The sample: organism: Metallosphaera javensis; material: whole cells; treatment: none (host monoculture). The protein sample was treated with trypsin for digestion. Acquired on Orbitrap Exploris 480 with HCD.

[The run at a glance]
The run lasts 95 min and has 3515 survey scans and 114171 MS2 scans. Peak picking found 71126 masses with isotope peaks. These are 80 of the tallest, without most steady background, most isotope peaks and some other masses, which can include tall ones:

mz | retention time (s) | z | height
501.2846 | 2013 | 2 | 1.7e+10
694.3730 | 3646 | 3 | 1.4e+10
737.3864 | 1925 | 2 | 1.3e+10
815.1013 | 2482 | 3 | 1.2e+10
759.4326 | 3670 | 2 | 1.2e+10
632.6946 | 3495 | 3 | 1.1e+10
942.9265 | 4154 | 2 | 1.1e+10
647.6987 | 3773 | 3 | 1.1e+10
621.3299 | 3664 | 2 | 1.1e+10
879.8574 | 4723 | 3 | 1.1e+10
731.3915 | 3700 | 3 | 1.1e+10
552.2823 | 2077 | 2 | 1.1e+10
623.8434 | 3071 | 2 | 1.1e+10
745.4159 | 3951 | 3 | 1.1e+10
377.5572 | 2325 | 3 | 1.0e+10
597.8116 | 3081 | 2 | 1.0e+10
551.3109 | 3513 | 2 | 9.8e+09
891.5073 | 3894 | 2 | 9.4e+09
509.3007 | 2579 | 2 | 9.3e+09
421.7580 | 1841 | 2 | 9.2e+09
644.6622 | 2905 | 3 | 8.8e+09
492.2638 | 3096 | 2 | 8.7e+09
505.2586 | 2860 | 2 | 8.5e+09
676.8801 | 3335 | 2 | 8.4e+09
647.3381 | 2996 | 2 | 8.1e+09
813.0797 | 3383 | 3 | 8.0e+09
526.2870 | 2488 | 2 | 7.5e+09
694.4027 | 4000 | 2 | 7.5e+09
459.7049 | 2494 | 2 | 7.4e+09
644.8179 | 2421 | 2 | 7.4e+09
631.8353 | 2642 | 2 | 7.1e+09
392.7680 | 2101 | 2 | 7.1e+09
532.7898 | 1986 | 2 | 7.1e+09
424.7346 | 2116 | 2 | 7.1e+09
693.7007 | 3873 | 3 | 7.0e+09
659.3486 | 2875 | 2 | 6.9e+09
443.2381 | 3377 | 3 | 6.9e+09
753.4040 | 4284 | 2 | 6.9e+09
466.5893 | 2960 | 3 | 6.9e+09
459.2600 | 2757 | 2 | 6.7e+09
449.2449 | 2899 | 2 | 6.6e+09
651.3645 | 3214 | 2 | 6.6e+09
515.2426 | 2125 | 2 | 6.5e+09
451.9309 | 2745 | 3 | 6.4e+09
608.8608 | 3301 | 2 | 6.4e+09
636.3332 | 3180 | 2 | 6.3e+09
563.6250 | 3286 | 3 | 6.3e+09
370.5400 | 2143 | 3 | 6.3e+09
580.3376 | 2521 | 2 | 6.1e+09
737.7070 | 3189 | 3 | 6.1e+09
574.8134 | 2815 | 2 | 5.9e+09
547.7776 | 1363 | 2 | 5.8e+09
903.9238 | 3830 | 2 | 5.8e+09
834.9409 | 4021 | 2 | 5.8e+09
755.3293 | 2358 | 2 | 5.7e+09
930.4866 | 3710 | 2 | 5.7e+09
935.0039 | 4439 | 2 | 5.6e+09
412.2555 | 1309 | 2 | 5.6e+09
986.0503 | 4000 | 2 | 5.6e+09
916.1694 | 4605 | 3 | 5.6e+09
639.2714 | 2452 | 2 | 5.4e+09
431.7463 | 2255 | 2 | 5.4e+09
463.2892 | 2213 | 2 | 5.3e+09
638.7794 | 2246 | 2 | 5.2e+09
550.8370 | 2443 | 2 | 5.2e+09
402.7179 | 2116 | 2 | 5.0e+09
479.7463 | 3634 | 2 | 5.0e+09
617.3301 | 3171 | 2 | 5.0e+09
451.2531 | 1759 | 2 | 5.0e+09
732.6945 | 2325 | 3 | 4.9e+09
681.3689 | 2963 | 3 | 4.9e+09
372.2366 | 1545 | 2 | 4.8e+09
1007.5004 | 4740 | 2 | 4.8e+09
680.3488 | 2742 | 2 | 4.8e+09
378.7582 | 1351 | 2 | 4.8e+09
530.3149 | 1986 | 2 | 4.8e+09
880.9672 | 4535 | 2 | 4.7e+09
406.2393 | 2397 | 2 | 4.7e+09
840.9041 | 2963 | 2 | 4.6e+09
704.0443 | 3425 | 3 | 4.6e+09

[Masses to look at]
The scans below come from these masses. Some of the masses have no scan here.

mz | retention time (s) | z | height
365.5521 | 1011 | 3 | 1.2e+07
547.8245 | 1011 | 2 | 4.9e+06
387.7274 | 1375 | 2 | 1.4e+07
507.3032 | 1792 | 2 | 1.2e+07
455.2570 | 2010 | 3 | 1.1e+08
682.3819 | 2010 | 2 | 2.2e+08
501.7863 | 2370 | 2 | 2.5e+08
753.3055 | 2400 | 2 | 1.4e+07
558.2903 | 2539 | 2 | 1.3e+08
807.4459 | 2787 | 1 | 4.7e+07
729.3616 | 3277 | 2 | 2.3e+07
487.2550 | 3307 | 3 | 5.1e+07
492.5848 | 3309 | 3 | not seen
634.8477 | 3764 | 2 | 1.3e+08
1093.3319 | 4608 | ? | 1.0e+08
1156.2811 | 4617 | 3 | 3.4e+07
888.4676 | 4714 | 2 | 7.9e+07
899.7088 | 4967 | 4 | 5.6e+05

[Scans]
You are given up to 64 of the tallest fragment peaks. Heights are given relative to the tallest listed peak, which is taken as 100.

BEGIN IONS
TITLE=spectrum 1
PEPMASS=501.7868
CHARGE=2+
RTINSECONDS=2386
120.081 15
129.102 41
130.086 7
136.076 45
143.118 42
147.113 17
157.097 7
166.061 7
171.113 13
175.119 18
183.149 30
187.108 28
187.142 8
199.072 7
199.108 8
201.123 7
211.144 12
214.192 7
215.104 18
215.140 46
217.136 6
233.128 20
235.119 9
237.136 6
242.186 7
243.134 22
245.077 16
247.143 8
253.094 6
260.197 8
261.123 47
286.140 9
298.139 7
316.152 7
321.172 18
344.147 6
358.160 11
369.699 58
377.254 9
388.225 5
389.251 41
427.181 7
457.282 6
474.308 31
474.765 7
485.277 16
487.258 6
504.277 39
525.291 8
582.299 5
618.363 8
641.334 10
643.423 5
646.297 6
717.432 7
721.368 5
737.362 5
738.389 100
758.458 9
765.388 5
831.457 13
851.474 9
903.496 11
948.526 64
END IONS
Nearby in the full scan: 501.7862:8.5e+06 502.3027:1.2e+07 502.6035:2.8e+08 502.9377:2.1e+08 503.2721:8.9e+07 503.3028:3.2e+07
Explained peaks: 129.102 -> a2; 130.086 -> y1-NH3; 147.113 -> y1; 157.097 -> b2; 261.123 -> y2-NH3; 286.140 -> b3; 618.363 -> y6; 717.432 -> y7; 903.496 -> y9
Candidate: VGEVAIVGMK (prob. 0.90)
Further peaks fit a co-eluting peptide: IEDVTPIPHDTIR, 3+, precursor 502.60. Ions: 175.119 -> y1; 243.134 -> b2; 358.160 -> b3; 389.251 -> y3; 504.277 -> y4; 641.334 -> y5; 738.389 -> y6; 851.474 -> y7; 948.526 -> y8

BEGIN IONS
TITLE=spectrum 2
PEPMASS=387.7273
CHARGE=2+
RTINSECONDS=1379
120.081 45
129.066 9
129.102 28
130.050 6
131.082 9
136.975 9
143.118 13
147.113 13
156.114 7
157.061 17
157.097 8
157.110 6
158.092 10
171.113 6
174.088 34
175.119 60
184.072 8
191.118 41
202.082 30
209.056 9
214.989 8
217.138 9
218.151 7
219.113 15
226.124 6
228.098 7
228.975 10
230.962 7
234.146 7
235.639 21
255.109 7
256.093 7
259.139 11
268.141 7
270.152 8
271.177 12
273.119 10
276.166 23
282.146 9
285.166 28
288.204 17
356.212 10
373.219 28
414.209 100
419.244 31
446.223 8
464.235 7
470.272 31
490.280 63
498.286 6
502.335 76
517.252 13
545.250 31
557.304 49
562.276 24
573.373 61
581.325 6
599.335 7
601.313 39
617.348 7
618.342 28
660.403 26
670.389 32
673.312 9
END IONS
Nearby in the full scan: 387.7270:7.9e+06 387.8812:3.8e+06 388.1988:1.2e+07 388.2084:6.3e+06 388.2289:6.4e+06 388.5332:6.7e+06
Explained peaks: 157.110 -> y1-H2O; 158.092 -> y1-NH3; 174.088 -> a2; 175.119 -> y1; 184.072 -> b2-H2O; 202.082 -> b2; 255.109 -> b3-H2O; 256.093 -> b3-NH3; 259.139 -> y2-NH3; 273.119 -> b3; 276.166 -> y2; 502.335 -> y4; 573.373 -> y5; 660.403 -> y6
Candidate: NSALLTR (prob. 0.95)
Further peaks fit a co-eluting peptide: RQEMQAMIR, 3+, precursor 388.20. Ions: 285.166 -> b2; 288.204 -> y2; 414.209 -> b3; 419.244 -> y3; 490.280 -> y4; 545.250 -> b4; 618.342 -> y5; 673.312 -> b5

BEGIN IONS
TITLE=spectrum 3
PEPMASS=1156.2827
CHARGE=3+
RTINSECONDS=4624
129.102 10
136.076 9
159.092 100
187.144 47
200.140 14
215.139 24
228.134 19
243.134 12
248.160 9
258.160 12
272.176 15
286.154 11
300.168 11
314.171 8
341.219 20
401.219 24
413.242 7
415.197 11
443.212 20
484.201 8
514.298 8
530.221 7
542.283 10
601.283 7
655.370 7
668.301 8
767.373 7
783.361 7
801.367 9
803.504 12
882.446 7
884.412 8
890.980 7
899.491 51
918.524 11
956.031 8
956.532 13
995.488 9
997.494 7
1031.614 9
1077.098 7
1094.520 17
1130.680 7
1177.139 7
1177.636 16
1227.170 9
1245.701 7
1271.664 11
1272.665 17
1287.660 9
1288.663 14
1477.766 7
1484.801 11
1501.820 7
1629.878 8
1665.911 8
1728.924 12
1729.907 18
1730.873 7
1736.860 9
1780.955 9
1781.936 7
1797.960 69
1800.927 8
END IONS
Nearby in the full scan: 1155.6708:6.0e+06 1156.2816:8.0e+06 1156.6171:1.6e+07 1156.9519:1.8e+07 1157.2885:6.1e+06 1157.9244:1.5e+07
Explained peaks: none made
Candidate: none found

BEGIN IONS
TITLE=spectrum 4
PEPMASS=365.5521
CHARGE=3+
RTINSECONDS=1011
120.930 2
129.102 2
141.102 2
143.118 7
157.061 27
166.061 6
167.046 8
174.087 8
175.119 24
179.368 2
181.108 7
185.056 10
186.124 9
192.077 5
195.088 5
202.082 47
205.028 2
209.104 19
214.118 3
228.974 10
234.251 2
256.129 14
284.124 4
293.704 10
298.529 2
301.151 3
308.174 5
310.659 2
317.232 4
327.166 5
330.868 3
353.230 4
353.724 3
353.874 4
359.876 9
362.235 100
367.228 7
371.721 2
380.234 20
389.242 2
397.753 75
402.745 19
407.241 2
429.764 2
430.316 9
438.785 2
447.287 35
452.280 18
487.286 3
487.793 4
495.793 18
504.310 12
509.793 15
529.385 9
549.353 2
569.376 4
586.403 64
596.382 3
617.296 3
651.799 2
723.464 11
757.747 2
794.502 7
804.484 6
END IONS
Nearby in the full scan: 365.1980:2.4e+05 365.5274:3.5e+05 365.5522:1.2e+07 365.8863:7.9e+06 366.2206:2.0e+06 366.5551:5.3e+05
Explained peaks: 174.087 -> a2; 175.119 -> y1; 181.108 -> int AH-CO; 185.056 -> b2-NH3; 186.124 -> int NV-CO; 195.088 -> int HG; 202.082 -> b2; 209.104 -> int AH; 214.118 -> int NV; 284.124 -> b3-NH3; 293.704 -> y5(2+); 298.529 -> y8(3+); 301.151 -> b3; 308.174 -> int VAH; 317.232 -> y2; 353.724 -> y6-NH3(2+); 359.876 -> parent-NH3(3+); 362.235 -> y6(2+); 389.242 -> y7-NH3(2+); 397.753 -> y7(2+); 407.241 -> int HGVI; 430.316 -> y3; 447.287 -> y8(2+); 495.793 -> y9-NH3(2+); 504.310 -> y9(2+); 529.385 -> y4; 569.376 -> y5-NH3; 586.403 -> y5; 723.464 -> y6; 794.502 -> y7
Candidate: SNVAHGVIK(me)R (prob. 0.90)

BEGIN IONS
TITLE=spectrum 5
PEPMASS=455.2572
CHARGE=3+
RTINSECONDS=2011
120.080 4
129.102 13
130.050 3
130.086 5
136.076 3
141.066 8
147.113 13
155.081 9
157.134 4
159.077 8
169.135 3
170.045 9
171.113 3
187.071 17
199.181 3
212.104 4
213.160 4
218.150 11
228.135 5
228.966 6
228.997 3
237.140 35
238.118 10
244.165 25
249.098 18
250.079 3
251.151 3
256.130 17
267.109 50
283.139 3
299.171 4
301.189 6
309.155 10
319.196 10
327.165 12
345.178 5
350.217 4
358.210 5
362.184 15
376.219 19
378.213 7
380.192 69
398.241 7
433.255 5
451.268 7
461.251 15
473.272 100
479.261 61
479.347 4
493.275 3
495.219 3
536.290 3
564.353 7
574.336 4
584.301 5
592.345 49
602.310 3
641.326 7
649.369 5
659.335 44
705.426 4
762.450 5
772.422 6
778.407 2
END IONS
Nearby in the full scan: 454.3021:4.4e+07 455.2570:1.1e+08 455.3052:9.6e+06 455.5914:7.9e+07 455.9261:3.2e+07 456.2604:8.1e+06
Explained peaks: 129.102 -> y1-H2O; 130.086 -> y1-NH3; 141.066 -> int GT-H2O; 147.113 -> y1; 155.081 -> int PG; 159.077 -> int GT; 171.113 -> int IG; 187.071 -> int GE; 213.160 -> int IV; 218.150 -> y2; 228.135 -> y5-H2O(2+); 237.140 -> y5(2+); 238.118 -> int PGT-H2O; 249.098 -> b2-H2O; 251.151 -> int HI; 256.130 -> int PGT; 267.109 -> b2; 301.189 -> y3-H2O; 319.196 -> y3; 327.165 -> int PGTA; 350.217 -> int HIV; 358.210 -> y4-H2O; 362.184 -> b3-H2O; 376.219 -> y4; 380.192 -> b3; 451.268 -> a4; 461.251 -> b4-H2O; 473.272 -> y5; 479.261 -> b4; 564.353 -> a5; 574.336 -> b5-H2O; 584.301 -> y6-H2O; 592.345 -> b5; 602.310 -> y6; 641.326 -> y7-H2O; 659.335 -> y7; 705.426 -> b6; 762.450 -> b7; 772.422 -> y8
Candidate: EHIVLIGEPGTAK (prob. 0.45); else EHVILIGEPGTAK (prob. 0.25)
The peaks leave doubt about the order of one residue pair.

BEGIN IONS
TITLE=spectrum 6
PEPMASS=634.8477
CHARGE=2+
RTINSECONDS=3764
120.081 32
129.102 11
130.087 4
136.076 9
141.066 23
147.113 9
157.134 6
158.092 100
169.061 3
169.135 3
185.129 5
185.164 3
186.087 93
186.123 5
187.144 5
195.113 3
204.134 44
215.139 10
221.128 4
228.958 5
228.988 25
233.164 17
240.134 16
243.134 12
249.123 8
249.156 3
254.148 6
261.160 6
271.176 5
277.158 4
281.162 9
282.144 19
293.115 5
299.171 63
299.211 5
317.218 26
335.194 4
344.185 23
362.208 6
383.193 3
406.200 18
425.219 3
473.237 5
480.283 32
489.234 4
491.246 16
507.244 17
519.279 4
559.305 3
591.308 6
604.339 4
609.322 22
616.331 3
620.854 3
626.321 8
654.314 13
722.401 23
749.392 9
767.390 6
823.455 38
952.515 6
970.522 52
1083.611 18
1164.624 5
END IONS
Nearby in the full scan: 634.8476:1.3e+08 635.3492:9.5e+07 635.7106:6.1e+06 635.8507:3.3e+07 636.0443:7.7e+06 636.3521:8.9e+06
Explained peaks: 120.081 -> F immonium; 129.102 -> y1-H2O; 130.087 -> y1-NH3; 136.076 -> Y immonium; 147.113 -> y1; 157.134 -> int AL-CO; 158.092 -> a2; 169.061 -> b2-NH3; 185.129 -> int AL; 186.087 -> b2; 186.123 -> y2-H2O; 187.144 -> int TL-CO; 204.134 -> y2; 215.139 -> int TL; 221.128 -> int FT-CO; 233.164 -> int LF-CO; 243.134 -> int LE; 249.123 -> int FT; 261.160 -> int LF; 271.176 -> a3; 281.162 -> b3-H2O; 282.144 -> b3-NH3; 293.115 -> int EY; 299.171 -> b3; 317.218 -> y3; 362.208 -> int LFT; 406.200 -> int LEY; 480.283 -> y4; 491.246 -> int FTLE; 507.244 -> int TLEY; 519.279 -> int LEYI; 591.308 -> y5-H2O; 609.322 -> y5; 722.401 -> y6; 823.455 -> y7; 952.515 -> y8-H2O; 970.522 -> y8; 1083.611 -> y9
Candidate: NALFTLEYIGK (prob. 0.99)

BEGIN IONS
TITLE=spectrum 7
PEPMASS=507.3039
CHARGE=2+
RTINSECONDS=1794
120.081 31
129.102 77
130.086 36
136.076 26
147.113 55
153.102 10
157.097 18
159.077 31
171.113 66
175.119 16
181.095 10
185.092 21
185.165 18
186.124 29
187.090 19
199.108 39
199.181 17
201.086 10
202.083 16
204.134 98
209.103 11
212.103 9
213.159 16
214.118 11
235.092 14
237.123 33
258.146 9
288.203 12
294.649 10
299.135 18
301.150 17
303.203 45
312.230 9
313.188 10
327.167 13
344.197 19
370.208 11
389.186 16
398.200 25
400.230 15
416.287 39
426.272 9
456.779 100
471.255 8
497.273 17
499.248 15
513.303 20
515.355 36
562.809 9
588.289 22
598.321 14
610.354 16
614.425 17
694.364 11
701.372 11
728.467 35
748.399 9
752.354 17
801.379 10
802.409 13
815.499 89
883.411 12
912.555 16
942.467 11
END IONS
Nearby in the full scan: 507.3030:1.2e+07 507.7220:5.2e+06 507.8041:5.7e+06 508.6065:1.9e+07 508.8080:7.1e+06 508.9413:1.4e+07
Explained peaks: 129.102 -> y1-H2O; 130.086 -> y1-NH3; 147.113 -> y1; 157.097 -> int VG; 171.113 -> a2; 181.095 -> b2-H2O; 185.092 -> int PS; 185.165 -> int VL-CO; 186.124 -> y2-H2O; 199.108 -> b2; 202.083 -> int SN; 204.134 -> y2; 213.159 -> int VL; 214.118 -> int NV; 258.146 -> a3; 299.135 -> int PSN; 301.150 -> int SNV; 303.203 -> y3; 312.230 -> int VVL; 313.188 -> int NVV; 398.200 -> int PSNV; 416.287 -> y4; 426.272 -> int NVVL; 456.779 -> y9(2+); 471.255 -> a5; 497.273 -> int PSNVV; 499.248 -> b5; 515.355 -> y5; 598.321 -> b6; 610.354 -> int PSNVVL; 614.425 -> y6; 728.467 -> y7; 815.499 -> y8; 912.555 -> y9
Candidate: TPSNVVLVGK (prob. 0.99)

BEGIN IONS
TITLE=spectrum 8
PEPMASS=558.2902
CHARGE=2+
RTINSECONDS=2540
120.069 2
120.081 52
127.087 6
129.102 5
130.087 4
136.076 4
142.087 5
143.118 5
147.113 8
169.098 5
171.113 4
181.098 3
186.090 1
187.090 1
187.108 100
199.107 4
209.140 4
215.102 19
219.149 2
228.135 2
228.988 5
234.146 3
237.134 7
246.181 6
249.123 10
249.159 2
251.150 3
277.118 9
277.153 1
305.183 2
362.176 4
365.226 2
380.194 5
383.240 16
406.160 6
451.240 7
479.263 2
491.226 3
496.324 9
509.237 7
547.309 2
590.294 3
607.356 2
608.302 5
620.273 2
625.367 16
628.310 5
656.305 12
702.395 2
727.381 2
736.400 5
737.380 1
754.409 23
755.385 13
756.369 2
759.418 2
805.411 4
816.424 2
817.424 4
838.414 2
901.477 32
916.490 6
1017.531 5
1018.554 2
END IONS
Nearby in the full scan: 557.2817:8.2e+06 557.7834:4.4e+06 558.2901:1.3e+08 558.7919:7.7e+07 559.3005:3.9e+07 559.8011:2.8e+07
Explained peaks: none made
Candidate: unassigned

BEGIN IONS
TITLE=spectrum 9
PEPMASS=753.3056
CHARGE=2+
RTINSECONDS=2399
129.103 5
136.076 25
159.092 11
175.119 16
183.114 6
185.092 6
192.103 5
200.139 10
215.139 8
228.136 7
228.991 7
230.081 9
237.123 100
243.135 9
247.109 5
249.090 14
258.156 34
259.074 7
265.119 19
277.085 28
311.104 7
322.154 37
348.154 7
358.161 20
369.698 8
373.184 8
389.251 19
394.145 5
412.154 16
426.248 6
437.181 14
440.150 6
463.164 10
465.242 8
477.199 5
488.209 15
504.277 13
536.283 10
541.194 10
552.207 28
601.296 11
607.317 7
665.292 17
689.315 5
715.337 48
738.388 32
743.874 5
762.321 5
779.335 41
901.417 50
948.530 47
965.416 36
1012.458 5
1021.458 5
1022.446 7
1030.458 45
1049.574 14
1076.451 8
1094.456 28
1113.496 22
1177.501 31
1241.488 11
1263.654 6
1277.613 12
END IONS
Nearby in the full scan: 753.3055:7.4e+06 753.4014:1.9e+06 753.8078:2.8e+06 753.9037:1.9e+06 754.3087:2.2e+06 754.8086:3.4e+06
Explained peaks: 136.076 -> Y immonium; 159.092 -> W immonium; 175.119 -> y1; 237.123 -> a2; 247.109 -> b2-H2O; 258.156 -> y2-CH4SO; 265.119 -> b2; 322.154 -> y2; 348.154 -> b3-CH4SO; 373.184 -> y3-CH4SO; 394.145 -> b3-H2O; 412.154 -> b3; 437.181 -> y3; 440.150 -> int YM(ox)E; 463.164 -> int M(ox)EW; 477.199 -> b4-CH4SO; 488.209 -> y4-CH4SO; 541.194 -> b4; 552.207 -> y4; 601.296 -> y5-CH4SO; 665.292 -> y5; 715.337 -> y6-CH4SO; 779.335 -> y6; 901.417 -> y7-CH4SO; 965.416 -> y7; 1030.458 -> y8-CH4SO; 1076.451 -> y8-H2O; 1094.456 -> y8; 1177.501 -> y9-CH4SO; 1241.488 -> y9
Candidate: TYM(ox)EWNIDDM(ox)R (prob. 0.99)
Further peaks fit a co-eluting peptide: IEDVTPIPHDTIR, 2+, precursor 753.40. Ions: 243.135 -> b2; 358.161 -> b3; 389.251 -> y3; 504.277 -> y4; 738.388 -> y6; 948.530 -> y8; 1049.574 -> y9

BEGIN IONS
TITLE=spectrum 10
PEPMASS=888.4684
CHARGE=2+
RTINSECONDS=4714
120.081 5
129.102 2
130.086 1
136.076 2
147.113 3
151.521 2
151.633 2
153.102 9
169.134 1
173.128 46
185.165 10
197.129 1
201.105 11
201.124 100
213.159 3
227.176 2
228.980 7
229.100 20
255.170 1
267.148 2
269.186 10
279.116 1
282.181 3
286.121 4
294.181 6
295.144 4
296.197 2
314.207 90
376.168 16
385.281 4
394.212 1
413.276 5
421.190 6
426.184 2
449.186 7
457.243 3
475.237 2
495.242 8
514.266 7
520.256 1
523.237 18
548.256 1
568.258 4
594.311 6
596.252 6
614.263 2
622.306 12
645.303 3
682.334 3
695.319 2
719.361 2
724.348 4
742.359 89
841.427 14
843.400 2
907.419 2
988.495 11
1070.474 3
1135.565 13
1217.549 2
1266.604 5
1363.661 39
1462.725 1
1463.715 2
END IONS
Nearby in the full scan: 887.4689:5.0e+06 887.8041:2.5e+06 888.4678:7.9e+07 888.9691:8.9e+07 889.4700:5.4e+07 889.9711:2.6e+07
Explained peaks: 120.081 -> F immonium; 129.102 -> y1-H2O; 130.086 -> y1-NH3; 136.076 -> Y immonium; 147.113 -> y1; 169.134 -> int VP-CO; 173.128 -> a2; 185.165 -> int LV-CO; 197.129 -> int VP; 201.105 -> int PM-CO; 201.124 -> b2; 213.159 -> int LV; 227.176 -> int IL; 229.100 -> int PM; 267.148 -> int FF-CO; 279.116 -> int MF; 286.121 -> int PMG; 294.181 -> y2; 295.144 -> int FF; 296.197 -> b3-H2O; 314.207 -> b3; 376.168 -> int PMF; 385.281 -> a4; 394.212 -> int FFV; 413.276 -> b4; 426.184 -> int MFF; 449.186 -> int PMGY; 457.243 -> y3; 475.237 -> int VPMF; 514.266 -> y4; 523.237 -> int PMFF; 596.252 -> int PMGYF; 622.306 -> int PMFFV; 645.303 -> y5; 682.334 -> y11(2+); 719.361 -> int PMFFVP; 742.359 -> y6; 841.427 -> y7; 988.495 -> y8; 1135.565 -> y9; 1266.604 -> y10; 1363.661 -> y11; 1462.725 -> y12
Candidate: SILVPMFFVPMGYFK (prob. 0.99)

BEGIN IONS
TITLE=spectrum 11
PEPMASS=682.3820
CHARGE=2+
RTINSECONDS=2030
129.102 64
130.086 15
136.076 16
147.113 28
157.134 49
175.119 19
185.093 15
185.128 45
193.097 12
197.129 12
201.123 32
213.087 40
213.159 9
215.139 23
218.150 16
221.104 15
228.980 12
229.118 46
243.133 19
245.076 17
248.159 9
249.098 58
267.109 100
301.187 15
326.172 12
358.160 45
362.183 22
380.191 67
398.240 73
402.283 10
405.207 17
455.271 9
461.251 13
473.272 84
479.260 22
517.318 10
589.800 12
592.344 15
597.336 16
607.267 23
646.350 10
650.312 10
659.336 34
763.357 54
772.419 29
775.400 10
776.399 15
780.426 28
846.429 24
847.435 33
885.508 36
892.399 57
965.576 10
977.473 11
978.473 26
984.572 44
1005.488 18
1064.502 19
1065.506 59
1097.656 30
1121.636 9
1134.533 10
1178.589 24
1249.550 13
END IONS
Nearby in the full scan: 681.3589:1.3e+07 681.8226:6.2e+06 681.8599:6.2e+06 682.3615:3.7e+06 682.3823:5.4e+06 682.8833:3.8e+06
Explained peaks: 129.102 -> y1-H2O; 130.086 -> y1-NH3; 147.113 -> y1; 201.123 -> y2-NH3; 218.150 -> y2; 249.098 -> b2-H2O; 267.109 -> b2; 301.187 -> y3-H2O; 362.183 -> b3-H2O; 380.191 -> b3; 461.251 -> b4-H2O; 473.272 -> y5; 479.260 -> b4; 592.344 -> b5; 659.336 -> y7; 772.419 -> y8; 885.508 -> y9; 984.572 -> y10; 1097.656 -> y11
Candidate: EHIVLIGEPGTAK (prob. 0.75)
Further peaks fit a co-eluting peptide: IDEIEGVSDTER, 2+, precursor 681.82. Ions: 175.119 -> y1; 229.118 -> b2; 358.160 -> b3; 405.207 -> y3; 607.267 -> y5; 763.357 -> y7; 892.399 -> y8; 1005.488 -> y9; 1134.533 -> y10; 1249.550 -> y11

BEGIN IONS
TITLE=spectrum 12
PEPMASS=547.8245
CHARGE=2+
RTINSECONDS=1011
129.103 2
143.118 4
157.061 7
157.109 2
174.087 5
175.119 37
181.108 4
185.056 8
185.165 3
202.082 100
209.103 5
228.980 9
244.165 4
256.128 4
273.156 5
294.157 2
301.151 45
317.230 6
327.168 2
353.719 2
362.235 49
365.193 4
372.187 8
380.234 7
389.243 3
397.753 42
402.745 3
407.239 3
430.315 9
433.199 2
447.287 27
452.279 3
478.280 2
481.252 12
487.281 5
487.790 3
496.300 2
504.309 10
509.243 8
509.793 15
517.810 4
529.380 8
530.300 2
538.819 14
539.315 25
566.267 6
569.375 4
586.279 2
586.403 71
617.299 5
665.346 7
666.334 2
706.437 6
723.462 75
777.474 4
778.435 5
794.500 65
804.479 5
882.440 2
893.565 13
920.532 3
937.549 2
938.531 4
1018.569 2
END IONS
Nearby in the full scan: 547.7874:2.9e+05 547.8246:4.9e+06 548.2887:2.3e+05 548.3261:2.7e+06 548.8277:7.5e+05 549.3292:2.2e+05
Same neutral mass as scan 4, in a different charge state and at about the same time. Recurring here: scan 4's y4, y5, y6, y6(2+), y7, y7(2+), y8(2+) and y9(2+).
Explained peaks: 157.109 -> y1-H2O; 174.087 -> a2; 175.119 -> y1; 181.108 -> int AH-CO; 185.056 -> b2-NH3; 202.082 -> b2; 209.103 -> int AH; 273.156 -> a3; 294.157 -> int HGV; 301.151 -> b3; 317.230 -> y2; 353.719 -> y6-NH3(2+); 362.235 -> y6(2+); 365.193 -> int VAHG; 372.187 -> b4; 389.243 -> y7-NH3(2+); 397.753 -> y7(2+); 407.239 -> int HGVI; 430.315 -> y3; 447.287 -> y8(2+); 481.252 -> a5; 504.309 -> y9(2+); 509.243 -> b5; 529.380 -> y4; 538.819 -> parent-H2O(2+); 539.315 -> parent-NH3(2+); 566.267 -> b6; 569.375 -> y5-NH3; 586.403 -> y5; 706.437 -> y6-NH3; 723.462 -> y6; 777.474 -> y7-NH3; 794.500 -> y7; 893.565 -> y8; 920.532 -> b9
Candidate: SNVAHGVIK(me)R (prob. 0.90)

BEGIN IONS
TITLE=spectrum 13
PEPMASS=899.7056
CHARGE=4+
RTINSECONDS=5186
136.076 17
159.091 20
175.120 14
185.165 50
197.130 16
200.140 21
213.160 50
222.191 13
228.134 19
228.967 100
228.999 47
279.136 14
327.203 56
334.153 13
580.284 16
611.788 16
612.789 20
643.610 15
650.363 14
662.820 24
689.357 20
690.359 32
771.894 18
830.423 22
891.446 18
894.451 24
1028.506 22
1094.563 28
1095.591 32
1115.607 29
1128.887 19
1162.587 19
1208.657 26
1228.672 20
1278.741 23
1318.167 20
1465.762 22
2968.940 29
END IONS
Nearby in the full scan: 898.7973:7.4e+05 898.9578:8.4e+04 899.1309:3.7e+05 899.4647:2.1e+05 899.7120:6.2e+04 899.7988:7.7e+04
Explained peaks: none made
Candidate: unassigned

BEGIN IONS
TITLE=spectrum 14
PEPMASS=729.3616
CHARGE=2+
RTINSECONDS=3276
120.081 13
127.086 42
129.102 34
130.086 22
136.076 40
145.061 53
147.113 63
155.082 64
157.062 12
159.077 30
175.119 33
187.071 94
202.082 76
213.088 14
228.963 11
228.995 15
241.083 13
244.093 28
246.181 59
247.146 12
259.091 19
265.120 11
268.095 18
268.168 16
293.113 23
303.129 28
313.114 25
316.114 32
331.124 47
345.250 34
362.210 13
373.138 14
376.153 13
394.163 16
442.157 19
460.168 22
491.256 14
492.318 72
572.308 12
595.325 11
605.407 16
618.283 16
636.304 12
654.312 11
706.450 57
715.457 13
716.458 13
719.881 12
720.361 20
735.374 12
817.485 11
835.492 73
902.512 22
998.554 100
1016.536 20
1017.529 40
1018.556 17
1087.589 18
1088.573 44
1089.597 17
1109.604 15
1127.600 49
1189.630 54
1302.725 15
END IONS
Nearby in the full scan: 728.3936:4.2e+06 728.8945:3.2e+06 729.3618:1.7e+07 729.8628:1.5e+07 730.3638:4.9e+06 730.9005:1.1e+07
Explained peaks: 120.081 -> F immonium; 129.102 -> y1-H2O; 130.086 -> y1-NH3; 136.076 -> Y immonium; 145.061 -> b2; 147.113 -> y1; 159.077 -> int GE-CO; 187.071 -> int GE; 202.082 -> b3; 241.083 -> int EE-H2O; 244.093 -> int GGE; 246.181 -> y2; 247.146 -> int FV; 259.091 -> int EE; 265.120 -> int EY-CO; 293.113 -> int EY; 303.129 -> a4; 313.114 -> b4-H2O; 316.114 -> int GEE; 331.124 -> b4; 345.250 -> y3; 362.210 -> int TIF; 373.138 -> int GGEE; 376.153 -> int YET-H2O; 394.163 -> int YET; 442.157 -> b5-H2O; 460.168 -> b5; 492.318 -> y4; 605.407 -> y5; 706.450 -> y6; 720.361 -> parent-H2O(2+); 817.485 -> y7-H2O; 835.492 -> y7; 998.554 -> y8; 1127.600 -> y9
Candidate: SGGEEYETIFVVK (prob. 0.99)

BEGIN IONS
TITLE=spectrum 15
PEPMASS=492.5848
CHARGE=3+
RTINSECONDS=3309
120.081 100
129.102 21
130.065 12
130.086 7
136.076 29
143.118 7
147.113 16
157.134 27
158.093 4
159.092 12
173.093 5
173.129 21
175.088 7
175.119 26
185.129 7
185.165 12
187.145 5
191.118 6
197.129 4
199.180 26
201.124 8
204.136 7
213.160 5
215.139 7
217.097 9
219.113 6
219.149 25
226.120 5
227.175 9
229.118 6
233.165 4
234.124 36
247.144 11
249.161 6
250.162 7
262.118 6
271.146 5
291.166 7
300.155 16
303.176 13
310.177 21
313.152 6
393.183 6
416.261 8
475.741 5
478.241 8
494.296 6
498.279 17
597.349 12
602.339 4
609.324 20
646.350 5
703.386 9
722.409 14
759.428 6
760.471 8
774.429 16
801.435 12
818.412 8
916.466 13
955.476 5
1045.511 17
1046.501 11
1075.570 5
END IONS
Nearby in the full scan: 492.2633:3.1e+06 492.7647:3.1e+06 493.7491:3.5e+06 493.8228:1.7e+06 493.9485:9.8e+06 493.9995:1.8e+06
Explained peaks: 120.081 -> F immonium; 158.093 -> y1-NH3; 159.092 -> W immonium; 175.119 -> y1; 199.180 -> a2; 227.175 -> b2; 303.176 -> y3; 416.261 -> y4; 478.241 -> y8(2+); 602.339 -> y5; 703.386 -> y6; 818.412 -> y7; 955.476 -> y8
Candidate: LLM(ox)FHDTWIAGR (prob. 0.99)

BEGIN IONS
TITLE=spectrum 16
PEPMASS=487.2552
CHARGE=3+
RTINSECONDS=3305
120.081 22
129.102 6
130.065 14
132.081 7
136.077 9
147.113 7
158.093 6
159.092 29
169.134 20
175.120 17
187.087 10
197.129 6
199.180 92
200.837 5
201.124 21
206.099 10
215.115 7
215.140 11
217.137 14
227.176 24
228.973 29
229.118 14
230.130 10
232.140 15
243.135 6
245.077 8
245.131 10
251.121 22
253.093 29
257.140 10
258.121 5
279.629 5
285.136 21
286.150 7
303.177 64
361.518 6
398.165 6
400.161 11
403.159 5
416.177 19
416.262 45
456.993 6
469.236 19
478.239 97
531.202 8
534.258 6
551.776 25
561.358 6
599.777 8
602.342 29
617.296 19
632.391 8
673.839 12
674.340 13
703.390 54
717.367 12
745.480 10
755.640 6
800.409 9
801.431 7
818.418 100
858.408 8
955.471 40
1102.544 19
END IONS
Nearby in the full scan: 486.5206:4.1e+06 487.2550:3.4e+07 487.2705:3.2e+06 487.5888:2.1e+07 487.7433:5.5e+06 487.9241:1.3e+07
Against scan 15, this peptide measures about 15.99 Da lighter. The peaks in common include that scan's y1, y3, y4, y5, y6, y7, y8 and y8(2+).
Explained peaks: 120.081 -> F immonium; 158.093 -> y1-NH3; 159.092 -> W immonium; 175.120 -> y1; 199.180 -> a2; 215.115 -> y2-NH3; 217.137 -> int LM-CO; 227.176 -> b2; 232.140 -> y2; 245.131 -> int LM; 253.093 -> int HD; 257.140 -> int FH-CO; 285.136 -> int FH; 286.150 -> y3-NH3; 303.177 -> y3; 400.161 -> int FHD; 403.159 -> int DTW; 416.177 -> int MFH; 416.262 -> y4; 469.236 -> y8-H2O(2+); 478.239 -> y8(2+); 531.202 -> int MFHD; 551.776 -> y9(2+); 602.342 -> y5; 617.296 -> y10(2+); 673.839 -> y11(2+); 674.340 -> y11(2+) M+1; 703.390 -> y6; 800.409 -> y7-H2O; 818.418 -> y7; 955.471 -> y8; 1102.544 -> y9
Candidate: LLMFHDTWIAGR (prob. 0.99)

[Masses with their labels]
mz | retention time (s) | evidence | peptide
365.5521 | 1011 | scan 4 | SNVAHGVIK(me)R
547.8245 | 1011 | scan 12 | SNVAHGVIK(me)R
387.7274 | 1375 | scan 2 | NSALLTR
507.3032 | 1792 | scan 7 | TPSNVVLVGK
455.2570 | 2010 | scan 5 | EHIVLIGEPGTAK (only a guess)
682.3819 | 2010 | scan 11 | EHIVLIGEPGTAK (uncertain)
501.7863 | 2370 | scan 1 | VGEVAIVGMK
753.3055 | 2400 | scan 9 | TYM(ox)EWNIDDM(ox)R
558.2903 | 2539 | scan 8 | no label
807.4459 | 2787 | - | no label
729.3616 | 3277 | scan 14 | SGGEEYETIFVVK
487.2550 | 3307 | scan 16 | LLMFHDTWIAGR
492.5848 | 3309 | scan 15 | LLM(ox)FHDTWIAGR
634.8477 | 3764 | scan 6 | NALFTLEYIGK
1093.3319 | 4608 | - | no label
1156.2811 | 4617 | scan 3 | no label
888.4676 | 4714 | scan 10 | SILVPMFFVPMGYFK
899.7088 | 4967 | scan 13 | no label